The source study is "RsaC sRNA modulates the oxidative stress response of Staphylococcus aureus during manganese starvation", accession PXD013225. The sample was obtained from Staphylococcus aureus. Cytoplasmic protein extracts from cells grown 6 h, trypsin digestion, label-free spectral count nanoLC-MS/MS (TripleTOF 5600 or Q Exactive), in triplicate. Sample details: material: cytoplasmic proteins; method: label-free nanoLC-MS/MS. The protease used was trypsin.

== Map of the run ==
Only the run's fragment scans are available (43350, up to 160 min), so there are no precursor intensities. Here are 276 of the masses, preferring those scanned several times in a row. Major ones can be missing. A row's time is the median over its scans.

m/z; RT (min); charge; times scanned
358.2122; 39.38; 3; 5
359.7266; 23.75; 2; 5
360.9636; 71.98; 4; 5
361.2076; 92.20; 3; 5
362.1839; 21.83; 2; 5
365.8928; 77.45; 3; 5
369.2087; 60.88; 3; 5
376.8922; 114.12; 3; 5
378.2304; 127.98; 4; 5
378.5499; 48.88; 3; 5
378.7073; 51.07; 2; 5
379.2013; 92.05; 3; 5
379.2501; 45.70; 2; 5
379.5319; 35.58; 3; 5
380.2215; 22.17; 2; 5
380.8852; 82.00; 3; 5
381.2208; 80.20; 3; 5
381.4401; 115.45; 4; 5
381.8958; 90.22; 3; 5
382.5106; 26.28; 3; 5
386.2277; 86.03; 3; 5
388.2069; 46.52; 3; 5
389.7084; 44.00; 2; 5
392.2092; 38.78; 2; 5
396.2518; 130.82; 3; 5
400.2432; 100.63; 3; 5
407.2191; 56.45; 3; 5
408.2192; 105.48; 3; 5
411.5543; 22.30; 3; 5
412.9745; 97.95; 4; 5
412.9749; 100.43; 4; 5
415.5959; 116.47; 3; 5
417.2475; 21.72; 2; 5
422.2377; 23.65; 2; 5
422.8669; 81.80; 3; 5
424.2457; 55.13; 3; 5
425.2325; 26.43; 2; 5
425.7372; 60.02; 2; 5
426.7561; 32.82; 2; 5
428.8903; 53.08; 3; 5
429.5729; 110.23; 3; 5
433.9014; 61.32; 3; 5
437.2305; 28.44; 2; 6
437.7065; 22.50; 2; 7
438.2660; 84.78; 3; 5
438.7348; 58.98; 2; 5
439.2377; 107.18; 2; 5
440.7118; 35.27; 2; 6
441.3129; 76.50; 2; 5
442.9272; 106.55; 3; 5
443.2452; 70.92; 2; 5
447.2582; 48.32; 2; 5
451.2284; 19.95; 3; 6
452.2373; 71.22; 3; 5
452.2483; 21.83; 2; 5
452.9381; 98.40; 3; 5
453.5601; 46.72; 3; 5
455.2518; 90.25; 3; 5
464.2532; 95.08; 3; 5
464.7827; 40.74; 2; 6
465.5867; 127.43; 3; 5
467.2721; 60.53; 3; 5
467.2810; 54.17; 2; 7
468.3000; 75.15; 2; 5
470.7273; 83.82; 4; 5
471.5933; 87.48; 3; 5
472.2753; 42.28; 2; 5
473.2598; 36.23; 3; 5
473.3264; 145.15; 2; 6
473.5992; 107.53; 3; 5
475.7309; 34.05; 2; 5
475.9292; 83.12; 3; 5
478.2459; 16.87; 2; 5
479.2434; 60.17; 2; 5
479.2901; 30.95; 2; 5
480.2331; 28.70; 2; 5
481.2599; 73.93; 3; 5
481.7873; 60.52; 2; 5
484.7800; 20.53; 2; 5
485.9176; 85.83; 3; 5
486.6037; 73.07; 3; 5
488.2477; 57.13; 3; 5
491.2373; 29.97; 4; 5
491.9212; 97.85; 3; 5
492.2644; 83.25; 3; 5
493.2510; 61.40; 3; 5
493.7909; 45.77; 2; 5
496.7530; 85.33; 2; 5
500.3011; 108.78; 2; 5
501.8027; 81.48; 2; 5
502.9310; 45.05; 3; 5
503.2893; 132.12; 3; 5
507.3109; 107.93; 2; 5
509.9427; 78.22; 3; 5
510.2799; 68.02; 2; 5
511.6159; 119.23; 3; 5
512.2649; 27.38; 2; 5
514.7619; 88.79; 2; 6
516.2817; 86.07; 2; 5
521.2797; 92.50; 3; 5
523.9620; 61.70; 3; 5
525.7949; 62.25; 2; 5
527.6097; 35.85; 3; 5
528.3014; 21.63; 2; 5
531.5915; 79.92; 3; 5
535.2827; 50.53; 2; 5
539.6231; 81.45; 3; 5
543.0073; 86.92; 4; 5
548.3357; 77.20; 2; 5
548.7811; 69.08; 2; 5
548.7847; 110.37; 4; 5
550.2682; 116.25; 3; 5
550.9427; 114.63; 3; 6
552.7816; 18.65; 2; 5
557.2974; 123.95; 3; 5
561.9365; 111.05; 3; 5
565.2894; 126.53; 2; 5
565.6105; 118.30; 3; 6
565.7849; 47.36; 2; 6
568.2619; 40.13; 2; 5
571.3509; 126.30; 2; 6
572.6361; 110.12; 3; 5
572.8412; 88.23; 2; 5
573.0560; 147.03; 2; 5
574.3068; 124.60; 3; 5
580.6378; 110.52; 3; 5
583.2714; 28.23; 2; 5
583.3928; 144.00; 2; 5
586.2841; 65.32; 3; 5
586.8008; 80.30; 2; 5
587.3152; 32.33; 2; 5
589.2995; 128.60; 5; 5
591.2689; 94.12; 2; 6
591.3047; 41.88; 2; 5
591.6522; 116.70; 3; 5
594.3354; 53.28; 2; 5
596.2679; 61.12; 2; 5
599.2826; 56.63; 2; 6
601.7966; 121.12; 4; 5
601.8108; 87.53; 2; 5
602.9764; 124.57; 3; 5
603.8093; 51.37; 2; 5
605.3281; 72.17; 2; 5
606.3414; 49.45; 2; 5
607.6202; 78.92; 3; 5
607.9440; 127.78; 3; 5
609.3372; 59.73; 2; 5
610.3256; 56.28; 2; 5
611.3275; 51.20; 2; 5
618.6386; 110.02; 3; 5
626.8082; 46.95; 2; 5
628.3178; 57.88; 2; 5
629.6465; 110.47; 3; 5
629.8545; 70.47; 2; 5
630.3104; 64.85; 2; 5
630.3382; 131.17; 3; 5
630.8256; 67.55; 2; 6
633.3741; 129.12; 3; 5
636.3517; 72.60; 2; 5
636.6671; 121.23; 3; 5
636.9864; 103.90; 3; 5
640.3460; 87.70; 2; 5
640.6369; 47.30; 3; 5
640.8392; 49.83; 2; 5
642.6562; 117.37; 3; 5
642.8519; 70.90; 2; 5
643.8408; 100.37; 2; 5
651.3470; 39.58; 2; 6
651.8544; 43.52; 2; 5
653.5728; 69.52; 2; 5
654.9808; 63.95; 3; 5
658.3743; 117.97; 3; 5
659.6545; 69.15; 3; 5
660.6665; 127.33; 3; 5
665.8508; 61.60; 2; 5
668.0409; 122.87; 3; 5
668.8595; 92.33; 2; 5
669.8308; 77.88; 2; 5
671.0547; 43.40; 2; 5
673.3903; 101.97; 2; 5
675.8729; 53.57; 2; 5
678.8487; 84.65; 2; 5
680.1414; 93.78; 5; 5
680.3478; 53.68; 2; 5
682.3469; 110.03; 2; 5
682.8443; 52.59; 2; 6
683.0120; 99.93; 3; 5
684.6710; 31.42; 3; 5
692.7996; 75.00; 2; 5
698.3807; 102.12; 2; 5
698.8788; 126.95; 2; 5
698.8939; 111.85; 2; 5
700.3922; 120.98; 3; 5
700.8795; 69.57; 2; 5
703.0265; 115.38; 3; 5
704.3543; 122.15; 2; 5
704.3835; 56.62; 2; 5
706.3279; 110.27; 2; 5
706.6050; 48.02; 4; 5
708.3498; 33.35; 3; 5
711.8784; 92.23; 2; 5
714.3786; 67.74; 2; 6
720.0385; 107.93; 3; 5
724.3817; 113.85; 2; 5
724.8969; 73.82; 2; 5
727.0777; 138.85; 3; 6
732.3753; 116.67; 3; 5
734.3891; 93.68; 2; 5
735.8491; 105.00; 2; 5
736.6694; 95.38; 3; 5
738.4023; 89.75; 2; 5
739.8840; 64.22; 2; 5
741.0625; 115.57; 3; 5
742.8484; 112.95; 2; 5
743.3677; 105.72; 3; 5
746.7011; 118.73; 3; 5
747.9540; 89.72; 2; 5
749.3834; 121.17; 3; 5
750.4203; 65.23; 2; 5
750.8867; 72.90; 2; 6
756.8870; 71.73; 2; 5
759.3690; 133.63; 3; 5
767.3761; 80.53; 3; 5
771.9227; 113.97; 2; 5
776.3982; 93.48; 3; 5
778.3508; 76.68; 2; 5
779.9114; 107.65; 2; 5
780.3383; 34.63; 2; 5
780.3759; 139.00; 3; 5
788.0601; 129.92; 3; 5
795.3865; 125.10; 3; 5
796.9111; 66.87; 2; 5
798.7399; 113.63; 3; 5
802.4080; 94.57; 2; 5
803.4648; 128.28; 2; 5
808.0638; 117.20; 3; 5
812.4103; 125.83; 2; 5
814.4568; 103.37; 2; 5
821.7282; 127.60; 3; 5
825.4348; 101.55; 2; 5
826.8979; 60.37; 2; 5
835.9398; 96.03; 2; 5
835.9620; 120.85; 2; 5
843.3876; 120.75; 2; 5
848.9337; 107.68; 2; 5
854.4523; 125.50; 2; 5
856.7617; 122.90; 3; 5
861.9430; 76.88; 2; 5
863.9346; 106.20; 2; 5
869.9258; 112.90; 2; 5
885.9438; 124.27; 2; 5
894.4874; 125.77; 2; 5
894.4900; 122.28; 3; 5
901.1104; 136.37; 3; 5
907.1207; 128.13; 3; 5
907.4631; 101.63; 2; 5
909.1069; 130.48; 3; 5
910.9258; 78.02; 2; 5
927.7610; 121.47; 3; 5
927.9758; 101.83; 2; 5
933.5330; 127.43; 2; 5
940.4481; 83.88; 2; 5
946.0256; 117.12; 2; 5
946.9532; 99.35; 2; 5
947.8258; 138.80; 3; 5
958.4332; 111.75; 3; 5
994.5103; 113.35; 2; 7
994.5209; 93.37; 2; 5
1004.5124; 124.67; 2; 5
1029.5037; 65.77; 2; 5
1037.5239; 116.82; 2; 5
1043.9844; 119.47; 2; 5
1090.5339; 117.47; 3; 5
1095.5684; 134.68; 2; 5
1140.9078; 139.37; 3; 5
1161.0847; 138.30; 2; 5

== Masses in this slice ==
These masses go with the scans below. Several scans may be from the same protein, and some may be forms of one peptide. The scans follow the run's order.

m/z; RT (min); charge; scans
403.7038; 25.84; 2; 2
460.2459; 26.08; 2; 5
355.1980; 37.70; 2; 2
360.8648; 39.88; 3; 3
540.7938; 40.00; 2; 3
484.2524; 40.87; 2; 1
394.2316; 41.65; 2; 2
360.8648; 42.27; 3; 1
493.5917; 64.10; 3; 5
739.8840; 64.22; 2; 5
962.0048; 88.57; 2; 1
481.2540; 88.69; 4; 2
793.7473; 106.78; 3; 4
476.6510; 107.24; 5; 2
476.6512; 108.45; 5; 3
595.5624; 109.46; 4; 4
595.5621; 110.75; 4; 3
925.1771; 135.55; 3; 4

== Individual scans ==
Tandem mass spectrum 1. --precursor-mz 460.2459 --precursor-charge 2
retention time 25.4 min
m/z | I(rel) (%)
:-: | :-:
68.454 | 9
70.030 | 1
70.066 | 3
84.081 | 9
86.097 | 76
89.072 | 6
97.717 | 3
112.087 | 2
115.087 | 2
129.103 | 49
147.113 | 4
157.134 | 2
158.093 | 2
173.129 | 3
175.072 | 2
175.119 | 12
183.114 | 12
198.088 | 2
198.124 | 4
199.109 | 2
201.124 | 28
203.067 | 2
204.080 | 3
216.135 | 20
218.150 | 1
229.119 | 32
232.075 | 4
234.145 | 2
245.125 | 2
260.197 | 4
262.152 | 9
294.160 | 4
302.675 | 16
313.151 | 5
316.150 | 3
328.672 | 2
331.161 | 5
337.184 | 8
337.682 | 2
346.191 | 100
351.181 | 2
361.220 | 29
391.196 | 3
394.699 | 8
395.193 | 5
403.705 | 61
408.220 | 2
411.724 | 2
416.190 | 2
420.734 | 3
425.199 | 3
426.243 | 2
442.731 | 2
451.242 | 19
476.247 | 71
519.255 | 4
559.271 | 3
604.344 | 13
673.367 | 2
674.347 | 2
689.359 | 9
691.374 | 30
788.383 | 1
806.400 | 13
Proposed peptides:
1) LDSKDVSR	99%
Peak assignments: {"84.081": "Imm-K-NH3", "86.097": "Imm-L/I", "112.087": "Imm-R-NH3", "158.093": "y(1)-NH3", "175.072": "DS-CO internal", "175.119": "y(1)", "198.124": "SK-H2O internal", "201.124": "a(2)", "203.067": "DS internal", "216.135": "SK internal", "229.119": "b(2)", "245.125": "y(2)-NH3", "262.152": "y(2)", "294.160": "y(5)-NH3++", "302.675": "y(5)++", "313.151": "DSK-H2O internal", "316.150": "b(3)", "331.161": "DSK internal", "337.184": "y(6)-H2O++", "337.682": "y(6)-NH3++", "346.191": "y(6)++", "361.220": "y(3)", "394.699": "y(7)-H2O++", "395.193": "y(7)-NH3++", "403.705": "y(7)++", "451.242": "precursor-H2O++", "476.247": "y(4)", "559.271": "b(5)", "604.344": "y(5)", "673.367": "y(6)-H2O", "674.347": "y(6)-NH3", "691.374": "y(6)", "788.383": "y(7)-H2O", "806.400": "y(7)"}

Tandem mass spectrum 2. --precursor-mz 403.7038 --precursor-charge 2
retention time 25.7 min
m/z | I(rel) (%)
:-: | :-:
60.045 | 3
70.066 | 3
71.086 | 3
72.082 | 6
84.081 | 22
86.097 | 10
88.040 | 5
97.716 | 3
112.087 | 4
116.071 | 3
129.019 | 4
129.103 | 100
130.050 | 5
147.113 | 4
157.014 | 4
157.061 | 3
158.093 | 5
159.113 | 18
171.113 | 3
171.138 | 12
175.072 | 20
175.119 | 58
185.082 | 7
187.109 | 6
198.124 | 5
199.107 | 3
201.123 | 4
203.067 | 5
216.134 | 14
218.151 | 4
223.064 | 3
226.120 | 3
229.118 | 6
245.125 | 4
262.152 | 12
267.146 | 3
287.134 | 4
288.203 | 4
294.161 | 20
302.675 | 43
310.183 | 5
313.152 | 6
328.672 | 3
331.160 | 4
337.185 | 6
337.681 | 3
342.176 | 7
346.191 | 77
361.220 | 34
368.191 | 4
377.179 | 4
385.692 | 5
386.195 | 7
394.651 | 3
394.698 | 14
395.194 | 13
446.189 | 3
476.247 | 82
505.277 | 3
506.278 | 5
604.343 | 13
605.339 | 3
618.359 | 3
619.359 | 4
Compared with scan 1, this peptide measures about 113.08 Da lighter. The peaks in common include scan 1's y(1), y(2), y(3), y(4), y(5), y(5)++ and y(6)++. Shifted by that mass: scan 1's b(3) to 203.067 (b(2) here), b(5) to 446.189 (b(4) here).
Proposed peptides:
1) DSKDVSR	99%
Peak assignments: {"60.045": "Imm-S", "72.082": "Imm-V", "84.081": "Imm-K-NH3", "88.040": "a(1)", "112.087": "Imm-R-NH3", "158.093": "y(1)-NH3", "159.113": "VS-CO internal", "175.072": "a(2)", "175.119": "y(1)", "187.109": "VS internal", "198.124": "SK-H2O internal", "203.067": "b(2)", "216.134": "SK internal", "245.125": "y(2)-NH3", "262.152": "y(2)", "294.161": "y(5)-NH3++", "302.675": "y(5)++", "313.152": "b(3)-H2O", "331.160": "b(3)", "337.185": "y(6)-H2O++", "337.681": "y(6)-NH3++", "346.191": "y(6)++", "361.220": "y(3)", "394.698": "precursor-H2O++", "395.194": "precursor-NH3++", "446.189": "b(4)", "476.247": "y(4)", "604.343": "y(5)"}

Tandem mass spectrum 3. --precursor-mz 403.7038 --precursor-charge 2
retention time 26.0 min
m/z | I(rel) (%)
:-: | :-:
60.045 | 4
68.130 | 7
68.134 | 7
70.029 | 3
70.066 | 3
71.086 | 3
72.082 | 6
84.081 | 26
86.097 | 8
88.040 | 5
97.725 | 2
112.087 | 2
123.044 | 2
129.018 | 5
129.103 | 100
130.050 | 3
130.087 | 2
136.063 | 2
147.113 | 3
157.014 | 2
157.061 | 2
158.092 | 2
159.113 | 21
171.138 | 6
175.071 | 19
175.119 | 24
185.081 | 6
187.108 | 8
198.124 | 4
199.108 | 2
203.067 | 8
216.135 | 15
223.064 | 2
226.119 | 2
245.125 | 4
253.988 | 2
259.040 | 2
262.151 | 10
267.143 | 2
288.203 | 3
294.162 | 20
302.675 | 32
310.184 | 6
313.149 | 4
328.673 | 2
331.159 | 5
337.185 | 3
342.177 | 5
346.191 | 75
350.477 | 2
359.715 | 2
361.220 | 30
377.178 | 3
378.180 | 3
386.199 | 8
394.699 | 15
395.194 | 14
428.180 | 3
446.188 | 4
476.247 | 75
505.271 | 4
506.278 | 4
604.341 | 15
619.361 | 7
The same precursor as scan 2 and at about the same time. Recurring here: scan 2's b(4), y(1), y(2), y(3), y(4), y(5), y(5)++ and y(6)++.
Proposed peptides:
1) DSKDVSR	99%
Peak assignments: {"60.045": "Imm-S", "72.082": "Imm-V", "84.081": "Imm-K-NH3", "88.040": "a(1)", "112.087": "Imm-R-NH3", "158.092": "y(1)-NH3", "159.113": "VS-CO internal", "175.071": "a(2)", "175.119": "y(1)", "187.108": "VS internal", "198.124": "SK-H2O internal", "203.067": "b(2)", "216.135": "SK internal", "245.125": "y(2)-NH3", "262.151": "y(2)", "294.162": "y(5)-NH3++", "302.675": "y(5)++", "313.149": "b(3)-H2O", "331.159": "b(3)", "337.185": "y(6)-H2O++", "346.191": "y(6)++", "361.220": "y(3)", "394.699": "precursor-H2O++", "395.194": "precursor-NH3++", "428.180": "b(4)-H2O", "446.188": "b(4)", "476.247": "y(4)", "604.341": "y(5)"}

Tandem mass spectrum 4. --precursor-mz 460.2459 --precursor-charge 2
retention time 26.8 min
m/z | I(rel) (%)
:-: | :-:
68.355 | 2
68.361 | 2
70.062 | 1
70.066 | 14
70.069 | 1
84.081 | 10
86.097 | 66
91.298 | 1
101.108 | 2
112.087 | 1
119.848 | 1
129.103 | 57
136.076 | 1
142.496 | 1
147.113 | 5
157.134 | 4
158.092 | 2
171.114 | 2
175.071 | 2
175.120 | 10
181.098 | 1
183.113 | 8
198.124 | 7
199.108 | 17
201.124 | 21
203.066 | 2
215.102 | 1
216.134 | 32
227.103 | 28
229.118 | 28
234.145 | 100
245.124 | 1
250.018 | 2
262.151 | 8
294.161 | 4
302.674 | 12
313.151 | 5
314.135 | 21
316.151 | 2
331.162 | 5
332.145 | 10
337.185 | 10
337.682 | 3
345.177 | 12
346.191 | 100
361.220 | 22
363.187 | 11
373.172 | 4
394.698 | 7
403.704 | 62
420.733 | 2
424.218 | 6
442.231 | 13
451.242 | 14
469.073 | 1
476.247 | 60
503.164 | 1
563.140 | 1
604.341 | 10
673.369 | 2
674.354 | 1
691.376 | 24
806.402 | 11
Same precursor as scan 1. Shared peaks include scan 1's y(3), y(4), y(5), y(5)++, y(6), y(6)++, y(7) and y(7)++.
Proposed peptides:
1) LDSKDVSR	99%
Peak assignments: {"84.081": "Imm-K-NH3", "86.097": "Imm-L/I", "101.108": "Imm-K", "112.087": "Imm-R-NH3", "158.092": "y(1)-NH3", "175.071": "DS-CO internal", "175.120": "y(1)", "198.124": "SK-H2O internal", "201.124": "a(2)", "203.066": "DS internal", "215.102": "DV internal", "216.134": "SK internal", "229.118": "b(2)", "245.124": "y(2)-NH3", "262.151": "y(2)", "294.161": "y(5)-NH3++", "302.674": "y(5)++", "313.151": "DSK-H2O internal", "316.151": "b(3)", "331.162": "DSK internal", "337.185": "y(6)-H2O++", "346.191": "y(6)++", "361.220": "y(3)", "394.698": "y(7)-H2O++", "403.704": "y(7)++", "451.242": "precursor-H2O++", "476.247": "y(4)", "604.341": "y(5)", "673.369": "y(6)-H2O", "674.354": "y(6)-NH3", "691.376": "y(6)", "806.402": "y(7)"}

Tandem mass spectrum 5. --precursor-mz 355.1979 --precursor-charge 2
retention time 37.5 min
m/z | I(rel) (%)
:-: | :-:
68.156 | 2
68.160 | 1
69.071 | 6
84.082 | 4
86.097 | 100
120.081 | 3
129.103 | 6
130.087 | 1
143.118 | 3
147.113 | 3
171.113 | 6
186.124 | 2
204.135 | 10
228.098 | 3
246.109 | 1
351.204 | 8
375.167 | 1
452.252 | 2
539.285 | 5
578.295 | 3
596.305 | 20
Proposed peptides:
1) IGSTFGK	99%
Peak assignments: {"84.082": "Imm-K-NH3", "86.097": "Imm-L/I", "120.081": "Imm-F", "129.103": "y(1)-H2O", "130.087": "y(1)-NH3", "143.118": "a(2)", "147.113": "y(1)", "171.113": "b(2)", "186.124": "y(2)-H2O", "204.135": "y(2)", "228.098": "GST-H2O internal", "246.109": "GST internal", "351.204": "y(3)", "452.252": "y(4)", "539.285": "y(5)", "578.295": "y(6)-H2O", "596.305": "y(6)"}

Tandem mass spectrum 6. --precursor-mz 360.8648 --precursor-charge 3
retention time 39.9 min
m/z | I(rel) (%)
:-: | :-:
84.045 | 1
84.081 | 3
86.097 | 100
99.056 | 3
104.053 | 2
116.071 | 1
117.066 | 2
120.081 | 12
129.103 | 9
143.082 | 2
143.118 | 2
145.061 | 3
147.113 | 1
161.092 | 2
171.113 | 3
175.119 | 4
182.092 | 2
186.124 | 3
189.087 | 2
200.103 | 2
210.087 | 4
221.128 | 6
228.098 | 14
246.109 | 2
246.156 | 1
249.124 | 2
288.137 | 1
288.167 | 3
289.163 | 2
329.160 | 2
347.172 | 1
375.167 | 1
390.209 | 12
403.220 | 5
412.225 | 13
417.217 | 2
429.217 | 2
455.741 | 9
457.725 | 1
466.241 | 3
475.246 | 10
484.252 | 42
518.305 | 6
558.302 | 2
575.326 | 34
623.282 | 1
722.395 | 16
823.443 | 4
Compared with scan 5, the neutral mass is about 371.19 Da heavier. Recurring here: scan 5's b(2). Moved by the same mass: scan 5's y(1) to 518.305 (y(4) here), y(2) to 575.326 (y(5) here), y(3) to 722.395 (y(6) here), y(4) to 823.443 (y(7) here).
Proposed peptides:
1) IGSTFGKTNR	99%
Peak assignments: {"84.081": "Imm-K-NH3", "86.097": "Imm-L/I", "117.066": "GS-CO internal", "120.081": "Imm-F", "143.118": "a(2)", "145.061": "GS internal", "161.092": "ST-CO internal", "171.113": "b(2)", "175.119": "y(1)", "186.124": "GK internal", "189.087": "ST internal", "221.128": "TF-CO internal", "228.098": "GST-H2O internal", "246.109": "GST internal", "249.124": "TF internal", "288.167": "y(5)++", "289.163": "y(2)", "390.209": "y(3)", "403.220": "y(7)-H2O++", "412.225": "y(7)++", "455.741": "y(8)++", "475.246": "y(9)-H2O++", "484.252": "y(9)++", "518.305": "y(4)", "558.302": "y(5)-NH3", "575.326": "y(5)", "722.395": "y(6)", "823.443": "y(7)"}

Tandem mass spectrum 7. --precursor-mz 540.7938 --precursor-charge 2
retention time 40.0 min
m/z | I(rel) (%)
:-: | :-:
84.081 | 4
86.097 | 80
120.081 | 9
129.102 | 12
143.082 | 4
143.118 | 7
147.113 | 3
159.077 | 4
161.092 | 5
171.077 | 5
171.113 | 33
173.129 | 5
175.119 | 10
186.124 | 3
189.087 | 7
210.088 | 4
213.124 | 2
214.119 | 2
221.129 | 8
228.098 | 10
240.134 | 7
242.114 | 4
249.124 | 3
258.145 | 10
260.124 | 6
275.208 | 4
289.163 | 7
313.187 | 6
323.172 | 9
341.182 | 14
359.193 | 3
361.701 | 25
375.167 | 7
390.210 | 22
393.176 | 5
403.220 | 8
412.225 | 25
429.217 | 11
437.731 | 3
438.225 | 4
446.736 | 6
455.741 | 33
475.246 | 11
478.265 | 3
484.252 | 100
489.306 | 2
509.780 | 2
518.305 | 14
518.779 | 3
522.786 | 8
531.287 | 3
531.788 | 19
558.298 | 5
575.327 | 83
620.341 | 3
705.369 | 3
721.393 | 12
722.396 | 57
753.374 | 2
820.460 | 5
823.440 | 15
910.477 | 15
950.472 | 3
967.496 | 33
The same neutral mass as scan 6, at another charge and at about the same time. The peaks in common include that scan's y(3), y(4), y(5), y(6), y(7), y(7)++, y(8)++ and y(9)++.
Proposed peptides:
1) IGSTFGKTNR	99%
Peak assignments: {"84.081": "Imm-K-NH3", "86.097": "Imm-L/I", "120.081": "Imm-F", "143.118": "a(2)", "161.092": "ST-CO internal", "171.077": "ST-H2O internal", "171.113": "b(2)", "175.119": "y(1)", "186.124": "GK internal", "189.087": "ST internal", "221.129": "TF-CO internal", "240.134": "b(3)-H2O", "249.124": "TF internal", "258.145": "b(3)", "289.163": "y(2)", "341.182": "b(4)-H2O", "359.193": "b(4)", "361.701": "y(6)++", "390.210": "y(3)", "393.176": "GSTF internal", "403.220": "y(7)-H2O++", "412.225": "y(7)++", "446.736": "y(8)-H2O++", "455.741": "y(8)++", "475.246": "y(9)-H2O++", "484.252": "y(9)++", "518.305": "y(4)", "531.788": "precursor-H2O++", "558.298": "y(5)-NH3", "575.327": "y(5)", "705.369": "y(6)-NH3", "722.396": "y(6)", "823.440": "y(7)", "910.477": "y(8)", "950.472": "y(9)-NH3", "967.496": "y(9)"}

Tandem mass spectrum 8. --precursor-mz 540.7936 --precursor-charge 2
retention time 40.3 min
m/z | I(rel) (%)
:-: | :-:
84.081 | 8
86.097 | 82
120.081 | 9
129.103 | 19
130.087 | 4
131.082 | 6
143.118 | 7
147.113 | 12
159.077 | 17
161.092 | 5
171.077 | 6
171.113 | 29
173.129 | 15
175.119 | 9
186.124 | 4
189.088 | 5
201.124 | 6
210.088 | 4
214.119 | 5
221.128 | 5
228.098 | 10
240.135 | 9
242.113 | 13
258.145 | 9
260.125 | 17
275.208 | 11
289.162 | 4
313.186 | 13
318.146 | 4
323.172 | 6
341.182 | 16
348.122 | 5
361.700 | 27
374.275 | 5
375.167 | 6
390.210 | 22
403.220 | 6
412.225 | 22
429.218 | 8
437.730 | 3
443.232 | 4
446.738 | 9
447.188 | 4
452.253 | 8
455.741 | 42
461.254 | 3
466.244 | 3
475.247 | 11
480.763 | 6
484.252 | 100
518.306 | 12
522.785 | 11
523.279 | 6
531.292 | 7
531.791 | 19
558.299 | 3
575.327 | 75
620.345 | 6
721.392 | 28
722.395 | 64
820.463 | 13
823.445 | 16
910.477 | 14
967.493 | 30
Same neutral mass as scan 6, in a different charge state and at about the same time. The peaks in common include scan 6's y(3), y(4), y(5), y(6), y(7), y(7)++, y(8)++ and y(9)++.
Proposed peptides:
1) IGSTFGKTNR	99%
Peak assignments: {"84.081": "Imm-K-NH3", "86.097": "Imm-L/I", "120.081": "Imm-F", "143.118": "a(2)", "161.092": "ST-CO internal", "171.077": "ST-H2O internal", "171.113": "b(2)", "175.119": "y(1)", "186.124": "GK internal", "189.088": "ST internal", "240.135": "b(3)-H2O", "258.145": "b(3)", "289.162": "y(2)", "341.182": "b(4)-H2O", "361.700": "y(6)++", "390.210": "y(3)", "403.220": "y(7)-H2O++", "412.225": "y(7)++", "446.738": "y(8)-H2O++", "455.741": "y(8)++", "475.247": "y(9)-H2O++", "484.252": "y(9)++", "518.306": "y(4)", "531.791": "precursor-H2O++", "558.299": "y(5)-NH3", "575.327": "y(5)", "722.395": "y(6)", "823.445": "y(7)", "910.477": "y(8)", "967.493": "y(9)"}

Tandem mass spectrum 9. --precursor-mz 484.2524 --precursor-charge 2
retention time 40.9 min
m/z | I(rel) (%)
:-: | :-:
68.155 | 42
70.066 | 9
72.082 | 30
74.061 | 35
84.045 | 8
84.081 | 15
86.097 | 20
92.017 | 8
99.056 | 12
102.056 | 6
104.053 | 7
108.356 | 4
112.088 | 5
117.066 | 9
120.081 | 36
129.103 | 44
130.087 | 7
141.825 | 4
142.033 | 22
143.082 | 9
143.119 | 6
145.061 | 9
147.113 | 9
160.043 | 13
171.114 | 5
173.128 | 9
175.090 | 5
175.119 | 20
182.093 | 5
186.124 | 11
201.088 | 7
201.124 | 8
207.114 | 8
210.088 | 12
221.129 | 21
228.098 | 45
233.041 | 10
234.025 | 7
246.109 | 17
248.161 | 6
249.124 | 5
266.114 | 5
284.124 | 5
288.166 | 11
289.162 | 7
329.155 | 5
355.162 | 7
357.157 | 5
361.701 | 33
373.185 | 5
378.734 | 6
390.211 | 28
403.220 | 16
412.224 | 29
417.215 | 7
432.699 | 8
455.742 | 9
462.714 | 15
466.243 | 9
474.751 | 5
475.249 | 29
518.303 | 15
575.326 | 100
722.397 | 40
Relative to scan 6, this peptide measures about 113.08 Da lighter. The peaks in common include scan 6's y(2), y(3), y(4), y(5), y(5)++, y(6), y(7)++ and y(8)++.
Proposed peptides:
1) GSTFGKTNR	99%
Peak assignments: {"74.061": "Imm-T", "84.081": "Imm-K-NH3", "112.088": "Imm-R-NH3", "117.066": "a(2)", "120.081": "Imm-F", "145.061": "b(2)", "175.119": "y(1)", "186.124": "GK internal", "221.129": "TF-CO internal", "228.098": "b(3)-H2O", "246.109": "b(3)", "249.124": "TF internal", "288.166": "y(5)++", "289.162": "y(2)", "361.701": "y(6)++", "373.185": "y(3)-NH3", "390.211": "y(3)", "403.220": "y(7)-H2O++", "412.224": "y(7)++", "455.742": "y(8)++", "475.249": "precursor-H2O++", "518.303": "y(4)", "575.326": "y(5)", "722.397": "y(6)"}

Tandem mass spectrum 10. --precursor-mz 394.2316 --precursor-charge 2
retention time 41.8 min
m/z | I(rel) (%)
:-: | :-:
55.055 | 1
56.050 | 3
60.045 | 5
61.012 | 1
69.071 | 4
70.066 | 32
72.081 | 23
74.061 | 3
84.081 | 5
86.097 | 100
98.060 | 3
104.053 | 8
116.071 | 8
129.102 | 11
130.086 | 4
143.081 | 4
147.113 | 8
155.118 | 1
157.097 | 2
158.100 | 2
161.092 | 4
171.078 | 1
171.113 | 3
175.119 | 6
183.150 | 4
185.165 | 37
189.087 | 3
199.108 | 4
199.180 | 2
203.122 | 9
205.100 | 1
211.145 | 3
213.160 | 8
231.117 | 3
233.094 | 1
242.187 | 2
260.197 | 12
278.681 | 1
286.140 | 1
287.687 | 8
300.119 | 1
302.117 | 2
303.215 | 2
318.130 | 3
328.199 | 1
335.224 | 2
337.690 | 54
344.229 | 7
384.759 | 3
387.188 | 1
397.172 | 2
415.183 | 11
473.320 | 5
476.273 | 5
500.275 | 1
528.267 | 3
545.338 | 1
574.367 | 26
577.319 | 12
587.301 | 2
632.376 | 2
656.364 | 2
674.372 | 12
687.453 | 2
Proposed peptides:
1) IPTSEIK	95%
Peak assignments: {"60.045": "Imm-S", "70.066": "Imm-P", "74.061": "Imm-T", "84.081": "Imm-K-NH3", "86.097": "Imm-L/I", "129.102": "y(1)-H2O", "130.086": "y(1)-NH3", "147.113": "y(1)", "161.092": "TS-CO internal", "171.078": "TS-H2O internal", "171.113": "PT-CO internal", "183.150": "a(2)", "189.087": "TS internal", "199.108": "PT internal", "211.145": "b(2)", "242.187": "y(2)-H2O", "260.197": "y(2)", "286.140": "PTS internal", "300.119": "TSE-H2O internal", "318.130": "TSE internal", "337.690": "y(6)++", "415.183": "PTSE internal", "476.273": "y(4)", "500.275": "a(5)", "528.267": "b(5)", "577.319": "y(5)", "656.364": "y(6)-H2O", "674.372": "y(6)"}

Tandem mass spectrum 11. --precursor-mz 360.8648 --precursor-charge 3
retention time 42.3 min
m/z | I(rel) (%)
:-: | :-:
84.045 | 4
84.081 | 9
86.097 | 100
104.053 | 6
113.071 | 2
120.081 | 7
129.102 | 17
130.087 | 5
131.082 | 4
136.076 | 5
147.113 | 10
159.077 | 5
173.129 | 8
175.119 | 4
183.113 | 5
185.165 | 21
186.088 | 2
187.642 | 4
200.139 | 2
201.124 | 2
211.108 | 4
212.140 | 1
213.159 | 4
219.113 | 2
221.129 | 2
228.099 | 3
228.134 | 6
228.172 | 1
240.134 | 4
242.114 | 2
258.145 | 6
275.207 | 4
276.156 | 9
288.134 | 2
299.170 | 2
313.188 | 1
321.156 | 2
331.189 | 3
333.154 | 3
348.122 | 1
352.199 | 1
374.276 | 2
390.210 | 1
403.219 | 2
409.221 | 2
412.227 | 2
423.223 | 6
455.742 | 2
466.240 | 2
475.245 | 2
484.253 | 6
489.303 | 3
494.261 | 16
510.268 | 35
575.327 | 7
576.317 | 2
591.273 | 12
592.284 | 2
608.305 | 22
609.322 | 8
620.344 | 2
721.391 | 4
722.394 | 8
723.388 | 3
Same precursor as scan 6, but 2 min later. The peaks in common include scan 6's y(1), y(3), y(5), y(6), y(7)++, y(8)++ and y(9)++.
Proposed peptides:
1) IGSTFGKTNR	99%
Peak assignments: {"84.081": "Imm-K-NH3", "86.097": "Imm-L/I", "120.081": "Imm-F", "175.119": "y(1)", "240.134": "b(3)-H2O", "258.145": "b(3)", "390.210": "y(3)", "403.219": "y(7)-H2O++", "412.227": "y(7)++", "455.742": "y(8)++", "475.245": "y(9)-H2O++", "484.253": "y(9)++", "575.327": "y(5)", "722.394": "y(6)"}
Further peaks fit a co-eluting peptide: TGTVTMDVKK/3 at m/z 360.53, with y(1) 147.113, b(2) 159.077, y(2) 275.207, y(3) 374.276, y(4) 489.303, y(5) 620.344, y(6) 721.391

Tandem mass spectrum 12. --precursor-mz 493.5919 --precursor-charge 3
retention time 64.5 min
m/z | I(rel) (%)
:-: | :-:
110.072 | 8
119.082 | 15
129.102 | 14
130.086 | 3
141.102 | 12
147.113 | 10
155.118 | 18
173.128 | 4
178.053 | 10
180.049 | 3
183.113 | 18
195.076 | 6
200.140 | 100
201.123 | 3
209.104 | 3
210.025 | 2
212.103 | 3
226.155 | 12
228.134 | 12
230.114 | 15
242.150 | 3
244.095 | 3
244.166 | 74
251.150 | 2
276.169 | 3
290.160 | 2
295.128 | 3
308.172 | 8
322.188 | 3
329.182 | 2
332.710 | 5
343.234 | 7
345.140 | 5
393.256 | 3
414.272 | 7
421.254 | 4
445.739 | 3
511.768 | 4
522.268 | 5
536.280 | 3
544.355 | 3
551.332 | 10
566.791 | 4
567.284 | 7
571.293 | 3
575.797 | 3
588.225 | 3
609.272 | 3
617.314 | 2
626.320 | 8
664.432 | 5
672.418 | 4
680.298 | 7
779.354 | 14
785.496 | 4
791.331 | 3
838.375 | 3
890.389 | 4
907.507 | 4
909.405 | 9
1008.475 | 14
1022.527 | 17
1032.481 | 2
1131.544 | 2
Proposed peptides:
1) NITQDQDIHAVPK	99%
Peak assignments: {"110.072": "Imm-H", "129.102": "y(1)-H2O", "130.086": "y(1)-NH3", "147.113": "y(1)", "200.140": "a(2)", "209.104": "HA internal", "212.103": "TQ-H2O internal", "226.155": "y(2)-H2O", "228.134": "b(2)", "230.114": "TQ internal", "244.095": "QD internal", "244.166": "y(2)", "251.150": "IH internal", "276.169": "y(5)++", "308.172": "HAV internal", "322.188": "IHA internal", "329.182": "b(3)", "332.710": "y(6)++", "343.234": "y(3)", "345.140": "TQD internal", "414.272": "y(4)", "421.254": "IHAV internal", "445.739": "y(8)-NH3++", "511.768": "y(9)++", "551.332": "y(5)", "566.791": "y(10)-H2O++", "567.284": "y(10)-NH3++", "575.797": "y(10)++", "617.314": "y(11)-H2O++", "626.320": "y(11)++", "907.507": "y(8)", "1022.527": "y(9)"}

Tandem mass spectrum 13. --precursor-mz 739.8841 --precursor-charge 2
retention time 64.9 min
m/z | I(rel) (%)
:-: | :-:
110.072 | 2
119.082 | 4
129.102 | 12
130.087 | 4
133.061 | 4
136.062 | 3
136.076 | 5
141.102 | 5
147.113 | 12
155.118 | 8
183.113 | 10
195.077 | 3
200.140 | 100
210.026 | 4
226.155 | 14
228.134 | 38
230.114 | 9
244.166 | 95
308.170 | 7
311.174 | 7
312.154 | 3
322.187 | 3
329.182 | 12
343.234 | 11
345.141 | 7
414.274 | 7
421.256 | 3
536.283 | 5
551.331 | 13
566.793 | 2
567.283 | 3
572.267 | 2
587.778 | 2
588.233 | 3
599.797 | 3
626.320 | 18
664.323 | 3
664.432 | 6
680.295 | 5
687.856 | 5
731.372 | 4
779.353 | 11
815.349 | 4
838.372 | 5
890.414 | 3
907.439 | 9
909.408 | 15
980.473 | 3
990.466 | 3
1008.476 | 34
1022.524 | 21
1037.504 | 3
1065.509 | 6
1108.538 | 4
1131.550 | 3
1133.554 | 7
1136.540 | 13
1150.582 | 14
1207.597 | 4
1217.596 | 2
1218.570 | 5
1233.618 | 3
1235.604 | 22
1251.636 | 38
Same neutral mass as scan 12, in a different charge state and at about the same time. Shared peaks include scan 12's b(3), y(1), y(2), y(3), y(4), y(5), y(9) and y(11)++.
Proposed peptides:
1) NITQDQDIHAVPK	99%
Peak assignments: {"110.072": "Imm-H", "129.102": "y(1)-H2O", "130.087": "y(1)-NH3", "147.113": "y(1)", "200.140": "a(2)", "226.155": "y(2)-H2O", "228.134": "b(2)", "230.114": "TQ internal", "244.166": "y(2)", "308.170": "HAV internal", "311.174": "b(3)-H2O", "312.154": "b(3)-NH3", "322.187": "IHA internal", "329.182": "b(3)", "343.234": "y(3)", "345.141": "TQD internal", "414.274": "y(4)", "421.256": "IHAV internal", "551.331": "y(5)", "566.793": "y(10)-H2O++", "567.283": "y(10)-NH3++", "572.267": "b(5)", "626.320": "y(11)++", "731.372": "precursor-NH3++", "815.349": "b(7)", "1022.524": "y(9)", "1037.504": "a(9)", "1065.509": "b(9)", "1108.538": "a(10)", "1133.554": "y(10)-NH3", "1136.540": "b(10)", "1150.582": "y(10)", "1217.596": "b(11)-H2O", "1218.570": "b(11)-NH3", "1233.618": "y(11)-H2O", "1235.604": "b(11)", "1251.636": "y(11)"}

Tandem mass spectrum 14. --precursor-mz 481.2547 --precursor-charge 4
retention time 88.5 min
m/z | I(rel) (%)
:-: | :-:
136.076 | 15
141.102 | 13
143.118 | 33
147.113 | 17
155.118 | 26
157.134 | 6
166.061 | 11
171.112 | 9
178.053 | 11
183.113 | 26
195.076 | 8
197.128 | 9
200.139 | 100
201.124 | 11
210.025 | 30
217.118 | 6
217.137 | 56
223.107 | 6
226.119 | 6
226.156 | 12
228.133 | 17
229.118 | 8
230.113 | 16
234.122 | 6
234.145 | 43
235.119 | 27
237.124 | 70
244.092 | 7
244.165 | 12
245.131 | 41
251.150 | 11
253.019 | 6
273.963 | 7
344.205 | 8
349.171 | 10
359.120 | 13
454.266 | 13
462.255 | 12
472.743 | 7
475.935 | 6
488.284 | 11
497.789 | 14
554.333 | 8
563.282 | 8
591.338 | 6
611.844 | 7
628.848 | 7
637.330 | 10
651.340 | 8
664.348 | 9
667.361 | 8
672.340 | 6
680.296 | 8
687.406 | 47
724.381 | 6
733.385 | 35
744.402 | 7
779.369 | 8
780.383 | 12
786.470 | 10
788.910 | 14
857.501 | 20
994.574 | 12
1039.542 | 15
Relative to scan 12, this peptide measures about 443.24 Da heavier. Shared peaks include scan 12's b(2) and y(1). Moved by the same mass, divided by the ion's charge: scan 12's y(2) to 687.406 (y(6) here), y(3) to 786.470 (y(7) here), y(4) to 857.501 (y(8) here), y(5) to 994.574 (y(9) here), y(5)++ to 497.789 (y(9)++ here).
Proposed peptides:
1) NITQDQDIHAVPKLDSK	99%
Peak assignments: {"147.113": "y(1)", "200.139": "a(2)", "217.118": "y(2)-NH3", "228.133": "b(2)", "234.145": "y(2)", "344.205": "y(6)++", "349.171": "y(3)", "359.120": "DQD internal", "454.266": "PKLD internal", "462.255": "y(4)", "497.789": "y(9)++", "554.333": "y(10)++", "611.844": "y(11)++", "667.361": "y(12)-NH3++", "687.406": "y(6)", "724.381": "y(13)-H2O++", "733.385": "y(13)++", "786.470": "y(7)", "788.910": "y(14)-NH3++", "857.501": "y(8)", "994.574": "y(9)"}

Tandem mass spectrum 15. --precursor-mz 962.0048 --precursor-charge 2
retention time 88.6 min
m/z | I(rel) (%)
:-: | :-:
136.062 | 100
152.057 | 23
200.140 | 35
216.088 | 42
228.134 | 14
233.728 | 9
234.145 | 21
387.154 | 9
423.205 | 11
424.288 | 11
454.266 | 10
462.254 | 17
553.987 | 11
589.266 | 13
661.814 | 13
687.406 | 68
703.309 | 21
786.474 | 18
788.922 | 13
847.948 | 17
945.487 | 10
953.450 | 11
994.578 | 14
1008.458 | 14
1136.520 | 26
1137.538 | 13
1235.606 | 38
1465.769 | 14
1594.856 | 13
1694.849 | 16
Proposed peptides:
1) NITQDQDIHAVPKLDSK via the M+1 peak	90%
Peak assignments: {"200.140": "a(2)", "228.134": "b(2)", "234.145": "y(2)", "454.266": "PKLD internal", "462.254": "y(4)", "687.406": "y(6)", "786.474": "y(7)", "847.948": "y(15)++", "994.578": "y(9)", "1136.520": "b(10)", "1235.606": "b(11)", "1465.769": "y(13)", "1694.849": "y(15)"}

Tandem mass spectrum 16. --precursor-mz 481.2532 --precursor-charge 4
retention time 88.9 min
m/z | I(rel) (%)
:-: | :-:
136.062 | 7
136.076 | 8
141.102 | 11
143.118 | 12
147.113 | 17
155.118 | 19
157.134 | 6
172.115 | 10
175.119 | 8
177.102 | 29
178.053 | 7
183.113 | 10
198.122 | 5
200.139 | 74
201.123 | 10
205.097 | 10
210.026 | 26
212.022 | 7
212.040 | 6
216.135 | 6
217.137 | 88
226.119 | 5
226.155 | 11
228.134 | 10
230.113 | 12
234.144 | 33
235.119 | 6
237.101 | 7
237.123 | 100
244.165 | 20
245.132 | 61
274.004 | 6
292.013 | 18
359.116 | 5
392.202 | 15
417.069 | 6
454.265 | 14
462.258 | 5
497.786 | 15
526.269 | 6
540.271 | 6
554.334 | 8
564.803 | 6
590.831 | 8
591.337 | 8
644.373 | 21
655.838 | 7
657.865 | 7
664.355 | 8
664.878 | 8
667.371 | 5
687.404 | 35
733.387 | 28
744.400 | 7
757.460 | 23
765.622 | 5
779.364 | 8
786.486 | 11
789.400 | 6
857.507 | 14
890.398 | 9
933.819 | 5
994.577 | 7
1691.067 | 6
The same precursor as scan 14 and at about the same time. The peaks in common include scan 14's y(4), y(6), y(7), y(8), y(9), y(9)++, y(10)++ and y(13)++.
Proposed peptides:
1) NITQDQDIHAVPKLDSK	99%
Peak assignments: {"147.113": "y(1)", "200.139": "a(2)", "216.135": "y(2)-H2O", "228.134": "b(2)", "234.144": "y(2)", "454.265": "PKLD internal", "462.258": "y(4)", "497.786": "y(9)++", "554.334": "y(10)++", "667.371": "y(12)-NH3++", "687.404": "y(6)", "733.387": "y(13)++", "786.486": "y(7)", "857.507": "y(8)", "994.577": "y(9)"}

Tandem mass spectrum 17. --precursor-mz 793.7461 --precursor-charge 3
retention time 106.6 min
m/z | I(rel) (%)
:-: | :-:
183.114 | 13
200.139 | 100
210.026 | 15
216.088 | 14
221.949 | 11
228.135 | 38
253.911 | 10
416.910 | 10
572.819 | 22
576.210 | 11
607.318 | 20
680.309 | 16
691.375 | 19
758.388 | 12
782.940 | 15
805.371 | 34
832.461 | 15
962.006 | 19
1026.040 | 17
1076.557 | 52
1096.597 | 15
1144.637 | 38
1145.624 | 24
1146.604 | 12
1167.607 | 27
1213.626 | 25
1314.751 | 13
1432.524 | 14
Compared with scan 14, this peptide measures about 457.23 Da heavier. Recurring here: that scan's b(2). Moved by the same mass, divided by the ion's charge: scan 14's y(2) to 691.375 (y(6) here), y(6) to 1144.637 (y(10) here), y(6)++ to 572.819 (y(10)++ here), y(8) to 1314.751 (y(12) here), y(10)++ to 782.940 (y(14)++ here).
Proposed peptides:
1) NITQDQDIHAVPKLDSKDVSR	90%
Peak assignments: {"200.139": "a(2)", "228.135": "b(2)", "572.819": "y(10)++", "691.375": "y(6)", "782.940": "y(14)++", "962.006": "y(17)++", "1026.040": "y(18)++", "1076.557": "y(19)++", "1144.637": "y(10)", "1314.751": "y(12)"}

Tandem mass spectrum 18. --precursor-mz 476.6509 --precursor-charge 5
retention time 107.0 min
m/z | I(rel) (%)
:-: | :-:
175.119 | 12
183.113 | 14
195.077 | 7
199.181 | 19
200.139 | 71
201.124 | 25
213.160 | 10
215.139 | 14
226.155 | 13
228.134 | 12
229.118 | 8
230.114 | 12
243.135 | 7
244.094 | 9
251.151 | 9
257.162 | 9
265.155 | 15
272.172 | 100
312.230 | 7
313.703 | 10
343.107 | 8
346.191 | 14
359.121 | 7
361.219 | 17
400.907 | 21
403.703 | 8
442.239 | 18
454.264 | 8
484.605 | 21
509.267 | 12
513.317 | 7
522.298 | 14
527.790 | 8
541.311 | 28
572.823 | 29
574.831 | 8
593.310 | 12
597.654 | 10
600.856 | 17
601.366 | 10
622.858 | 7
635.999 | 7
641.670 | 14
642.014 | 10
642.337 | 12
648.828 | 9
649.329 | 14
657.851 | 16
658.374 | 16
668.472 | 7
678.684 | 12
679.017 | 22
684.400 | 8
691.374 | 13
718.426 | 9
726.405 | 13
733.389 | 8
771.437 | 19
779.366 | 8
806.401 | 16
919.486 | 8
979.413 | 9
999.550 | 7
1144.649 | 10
Same neutral mass as scan 17, in a different charge state and at about the same time. The peaks in common include scan 17's b(2), y(6) and y(10)++.
Proposed peptides:
1) NITQDQDIHAVPKLDSKDVSR	99%
Peak assignments: {"175.119": "y(1)", "200.139": "a(2)", "228.134": "b(2)", "230.114": "y(4)-NH3++", "346.191": "y(6)++", "359.121": "DQD internal", "361.219": "y(3)", "403.703": "y(7)++", "454.264": "PKLD internal", "484.605": "y(13)+++", "522.298": "y(14)+++", "572.823": "y(10)++", "641.670": "y(17)+++", "691.374": "y(6)", "726.405": "y(13)++", "806.401": "y(7)", "919.486": "y(8)"}

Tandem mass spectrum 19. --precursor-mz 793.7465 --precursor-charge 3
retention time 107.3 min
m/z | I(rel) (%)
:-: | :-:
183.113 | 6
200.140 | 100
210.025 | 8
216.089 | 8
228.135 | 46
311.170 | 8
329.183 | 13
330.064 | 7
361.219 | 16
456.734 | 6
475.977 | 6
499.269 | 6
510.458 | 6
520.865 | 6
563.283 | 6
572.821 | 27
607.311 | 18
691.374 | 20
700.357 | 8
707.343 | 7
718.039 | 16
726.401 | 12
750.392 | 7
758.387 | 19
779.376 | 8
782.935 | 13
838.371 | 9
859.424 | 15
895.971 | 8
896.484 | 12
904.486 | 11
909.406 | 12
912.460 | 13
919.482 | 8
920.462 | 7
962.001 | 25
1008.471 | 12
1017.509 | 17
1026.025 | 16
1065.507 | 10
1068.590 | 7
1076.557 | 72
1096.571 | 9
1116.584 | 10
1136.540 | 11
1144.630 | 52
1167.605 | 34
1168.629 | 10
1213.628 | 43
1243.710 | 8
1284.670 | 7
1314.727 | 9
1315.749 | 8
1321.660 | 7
Same neutral mass as scan 18, at another charge and at about the same time. Recurring here: that scan's b(2), y(3), y(6), y(8), y(10)++ and y(13)++.
Proposed peptides:
1) NITQDQDIHAVPKLDSKDVSR	99%
Peak assignments: {"200.140": "a(2)", "228.135": "b(2)", "311.170": "b(3)-H2O", "329.183": "b(3)", "361.219": "y(3)", "572.821": "y(10)++", "691.374": "y(6)", "718.039": "y(19)+++", "726.401": "y(13)++", "782.935": "y(14)++", "895.971": "y(16)-NH3++", "904.486": "y(16)++", "919.482": "y(8)", "962.001": "y(17)++", "1017.509": "y(18)-NH3++", "1026.025": "y(18)++", "1065.507": "b(9)", "1076.557": "y(19)++", "1136.540": "b(10)", "1144.630": "y(10)", "1243.710": "y(11)", "1314.727": "y(12)"}
Further peaks fit a co-eluting peptide: EDVQRGQVLAAPGSITPHTEFK/3 at m/z 794.08, with y(6) 758.387, b(8) 912.460, b(10) 1096.571, y(11) 1213.628

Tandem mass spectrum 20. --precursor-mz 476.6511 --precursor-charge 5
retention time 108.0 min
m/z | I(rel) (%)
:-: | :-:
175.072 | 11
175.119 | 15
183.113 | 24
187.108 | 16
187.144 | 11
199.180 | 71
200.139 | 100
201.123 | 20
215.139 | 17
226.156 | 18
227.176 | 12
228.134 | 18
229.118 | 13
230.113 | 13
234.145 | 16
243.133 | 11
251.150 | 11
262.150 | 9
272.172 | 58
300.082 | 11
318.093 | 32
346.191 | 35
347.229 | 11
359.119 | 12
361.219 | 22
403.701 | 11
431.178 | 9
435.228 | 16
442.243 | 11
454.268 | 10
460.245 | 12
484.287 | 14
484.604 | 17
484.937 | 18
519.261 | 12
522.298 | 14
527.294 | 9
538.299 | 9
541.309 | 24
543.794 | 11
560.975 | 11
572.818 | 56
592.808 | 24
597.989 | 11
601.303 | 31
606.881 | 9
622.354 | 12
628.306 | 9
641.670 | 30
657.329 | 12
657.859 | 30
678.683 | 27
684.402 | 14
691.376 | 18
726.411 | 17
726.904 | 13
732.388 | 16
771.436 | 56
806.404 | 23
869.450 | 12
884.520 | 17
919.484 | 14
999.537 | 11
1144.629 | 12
Same precursor as scan 18. The peaks in common include scan 18's y(7), y(7)++, y(8), y(10)++, y(13)++, y(13)+++, y(14)+++ and y(17)+++.
Proposed peptides:
1) NITQDQDIHAVPKLDSKDVSR	99%
Peak assignments: {"175.119": "y(1)", "200.139": "a(2)", "228.134": "b(2)", "230.113": "y(4)-NH3++", "262.150": "y(2)", "346.191": "y(6)++", "359.119": "DQD internal", "361.219": "y(3)", "403.701": "y(7)++", "454.268": "PKLD internal", "460.245": "y(8)++", "484.604": "y(13)+++", "484.937": "y(13)+++ iso1", "522.298": "y(14)+++", "572.818": "y(10)++", "622.354": "y(11)++", "641.670": "y(17)+++", "691.376": "y(6)", "726.411": "y(13)++", "806.404": "y(7)", "919.484": "y(8)", "1144.629": "y(10)"}

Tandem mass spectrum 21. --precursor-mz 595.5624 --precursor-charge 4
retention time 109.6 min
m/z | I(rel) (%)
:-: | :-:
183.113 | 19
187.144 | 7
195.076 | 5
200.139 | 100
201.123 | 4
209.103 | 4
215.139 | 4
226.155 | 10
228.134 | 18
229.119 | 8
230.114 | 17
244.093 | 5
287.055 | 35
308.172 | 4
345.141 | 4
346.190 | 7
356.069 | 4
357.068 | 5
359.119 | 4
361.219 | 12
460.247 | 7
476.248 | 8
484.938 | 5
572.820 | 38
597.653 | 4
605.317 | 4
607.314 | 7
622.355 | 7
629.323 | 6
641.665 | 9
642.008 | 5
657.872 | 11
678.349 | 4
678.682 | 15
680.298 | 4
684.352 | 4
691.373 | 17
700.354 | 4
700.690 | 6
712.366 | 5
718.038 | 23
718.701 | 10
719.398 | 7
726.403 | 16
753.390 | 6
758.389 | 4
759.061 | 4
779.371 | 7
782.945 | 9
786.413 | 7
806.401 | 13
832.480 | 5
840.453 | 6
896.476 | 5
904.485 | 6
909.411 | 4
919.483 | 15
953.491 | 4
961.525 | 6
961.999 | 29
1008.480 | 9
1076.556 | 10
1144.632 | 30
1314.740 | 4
Same neutral mass as scan 20, at another charge, but 2 min later. The peaks in common include that scan's y(7), y(8), y(8)++, y(10), y(10)++, y(11)++, y(13)++ and y(17)+++.
Proposed peptides:
1) NITQDQDIHAVPKLDSKDVSR	99%
Peak assignments: {"187.144": "IT-CO internal", "200.139": "a(2)", "201.123": "DI-CO internal", "209.103": "HA internal", "215.139": "IT internal", "226.155": "PK internal", "228.134": "b(2)", "229.119": "DI internal", "230.114": "y(4)-NH3++", "244.093": "QD internal", "308.172": "HAV internal", "345.141": "TQD internal", "346.190": "y(6)++", "359.119": "DQD internal", "361.219": "y(3)", "460.247": "y(8)++", "476.248": "y(4)", "572.820": "y(10)++", "622.355": "y(11)++", "641.665": "y(17)+++", "657.872": "y(12)++", "684.352": "y(18)+++", "691.373": "y(6)", "718.038": "y(19)+++", "726.403": "y(13)++", "782.945": "y(14)++", "806.401": "y(7)", "840.453": "y(15)++", "904.485": "y(16)++", "919.483": "y(8)", "953.491": "y(17)-NH3++", "961.999": "y(17)++", "1076.556": "y(19)++", "1144.632": "y(10)", "1314.740": "y(12)"}

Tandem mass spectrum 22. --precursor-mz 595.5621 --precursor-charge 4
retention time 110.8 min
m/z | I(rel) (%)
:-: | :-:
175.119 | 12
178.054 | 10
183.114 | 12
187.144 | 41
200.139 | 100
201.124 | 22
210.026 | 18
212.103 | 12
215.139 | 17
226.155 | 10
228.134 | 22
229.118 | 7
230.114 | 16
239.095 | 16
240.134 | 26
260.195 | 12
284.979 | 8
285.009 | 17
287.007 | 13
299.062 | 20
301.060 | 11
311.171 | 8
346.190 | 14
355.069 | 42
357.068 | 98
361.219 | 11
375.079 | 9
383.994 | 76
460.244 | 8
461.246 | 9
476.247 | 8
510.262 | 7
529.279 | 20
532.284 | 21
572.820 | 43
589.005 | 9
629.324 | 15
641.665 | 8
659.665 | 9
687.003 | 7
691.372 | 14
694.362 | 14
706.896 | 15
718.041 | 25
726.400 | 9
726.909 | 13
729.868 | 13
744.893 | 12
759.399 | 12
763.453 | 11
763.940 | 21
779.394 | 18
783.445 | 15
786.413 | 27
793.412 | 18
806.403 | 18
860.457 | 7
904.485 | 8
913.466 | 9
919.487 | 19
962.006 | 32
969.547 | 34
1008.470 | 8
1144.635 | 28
Same neutral mass as scan 20, at another charge, but 3 min later. Shared peaks include that scan's y(6)++, y(7), y(8), y(8)++, y(10), y(10)++, y(13)++ and y(17)+++.
Proposed peptides:
1) NITQDQDIHAVPKLDSKDVSR	99%
Peak assignments: {"175.119": "y(1)", "200.139": "a(2)", "228.134": "b(2)", "230.114": "y(4)-NH3++", "311.171": "b(3)-H2O", "346.190": "y(6)++", "361.219": "y(3)", "460.244": "y(8)++", "476.247": "y(4)", "572.820": "y(10)++", "641.665": "y(17)+++", "691.372": "y(6)", "718.041": "y(19)+++", "726.400": "y(13)++", "806.403": "y(7)", "904.485": "y(16)++", "919.487": "y(8)", "962.006": "y(17)++", "1144.635": "y(10)"}

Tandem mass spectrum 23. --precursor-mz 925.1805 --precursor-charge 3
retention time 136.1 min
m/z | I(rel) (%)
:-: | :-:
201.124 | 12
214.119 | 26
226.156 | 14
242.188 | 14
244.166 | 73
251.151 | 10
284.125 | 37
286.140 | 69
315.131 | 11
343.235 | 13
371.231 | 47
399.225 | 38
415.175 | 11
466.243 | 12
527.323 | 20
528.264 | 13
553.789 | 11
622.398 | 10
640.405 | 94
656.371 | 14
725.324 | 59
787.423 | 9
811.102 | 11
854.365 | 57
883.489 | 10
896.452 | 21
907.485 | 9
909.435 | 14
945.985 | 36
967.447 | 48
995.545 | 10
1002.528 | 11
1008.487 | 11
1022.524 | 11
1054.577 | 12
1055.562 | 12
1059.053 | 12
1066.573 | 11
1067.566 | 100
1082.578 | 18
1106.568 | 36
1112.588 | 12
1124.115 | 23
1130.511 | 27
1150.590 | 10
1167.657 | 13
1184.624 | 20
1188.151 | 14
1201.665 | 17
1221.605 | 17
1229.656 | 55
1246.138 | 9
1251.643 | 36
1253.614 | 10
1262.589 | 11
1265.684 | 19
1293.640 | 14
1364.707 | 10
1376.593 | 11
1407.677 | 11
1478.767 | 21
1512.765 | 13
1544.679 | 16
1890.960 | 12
Compared with scan 12, this peptide measures about 1294.77 Da heavier. The peaks in common include that scan's y(2), y(3) and y(9).
Proposed peptides:
1) VADIKIPTSEIKNITQDQDIHAVPK	90%
Peak assignments: {"226.156": "y(2)-H2O", "242.188": "IK internal", "244.166": "y(2)", "251.151": "IH internal", "286.140": "b(3)", "343.235": "y(3)", "371.231": "a(4)", "399.225": "b(4)", "527.323": "b(5)", "528.264": "PTSEI internal", "622.398": "b(6)-H2O", "640.405": "b(6)", "1022.524": "y(9)", "1054.577": "b(10)", "1055.562": "b(19)++", "1059.053": "y(19)-NH3++", "1067.566": "y(19)++", "1124.115": "y(20)++", "1150.590": "y(10)", "1167.657": "b(11)", "1188.151": "y(21)++", "1251.643": "y(11)", "1265.684": "b(23)++", "1364.707": "y(12)", "1478.767": "y(13)"}
Further peaks fit a co-eluting peptide: GVLETRPELSFPADMYLEGSDQYR/3 at m/z 925.11, with y(3) 466.243, b(6) 656.371, y(6) 725.324, y(7) 854.365, y(8) 967.447, y(9) 1130.511, b(11) 1229.656, b(14) 1512.765, y(13) 1544.679

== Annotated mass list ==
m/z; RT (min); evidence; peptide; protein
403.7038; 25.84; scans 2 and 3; DSKDVSR; SAV2173
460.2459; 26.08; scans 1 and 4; LDSKDVSR; SAV2173
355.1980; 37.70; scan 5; IGSTFGK; SAV2173
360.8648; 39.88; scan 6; IGSTFGKTNR; SAV2173
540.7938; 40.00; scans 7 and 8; IGSTFGKTNR; SAV2173
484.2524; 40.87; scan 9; GSTFGKTNR; SAV2173
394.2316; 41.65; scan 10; IPTSEIK; SAV2173
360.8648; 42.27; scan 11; IGSTFGKTNR; SAV2173
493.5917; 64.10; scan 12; NITQDQDIHAVPK; SAV2173
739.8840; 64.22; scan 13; NITQDQDIHAVPK; SAV2173
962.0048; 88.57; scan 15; NITQDQDIHAVPKLDSK via the M+1 peak; SAV2173
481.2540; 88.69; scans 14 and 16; NITQDQDIHAVPKLDSK; SAV2173
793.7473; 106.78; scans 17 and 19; NITQDQDIHAVPKLDSKDVSR; SAV2173
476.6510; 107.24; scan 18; NITQDQDIHAVPKLDSKDVSR; SAV2173
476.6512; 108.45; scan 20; NITQDQDIHAVPKLDSKDVSR; SAV2173
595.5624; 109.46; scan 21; NITQDQDIHAVPKLDSKDVSR; SAV2173
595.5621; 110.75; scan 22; NITQDQDIHAVPKLDSKDVSR; SAV2173
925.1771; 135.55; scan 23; VADIKIPTSEIKNITQDQDIHAVPK; SAV2173

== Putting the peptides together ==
- Scans 1, 2, 3, 4, 5, 6, 7, 8, 9, 10, 11, 12, 13, 14, 15, 16, 17, 18, 19, 20, 21, 22 and 23: 10 peptides of UPF0457 protein SAV2173 (SAV2173, Q931G8). These scans cover residues 18-60 of its 86 residues.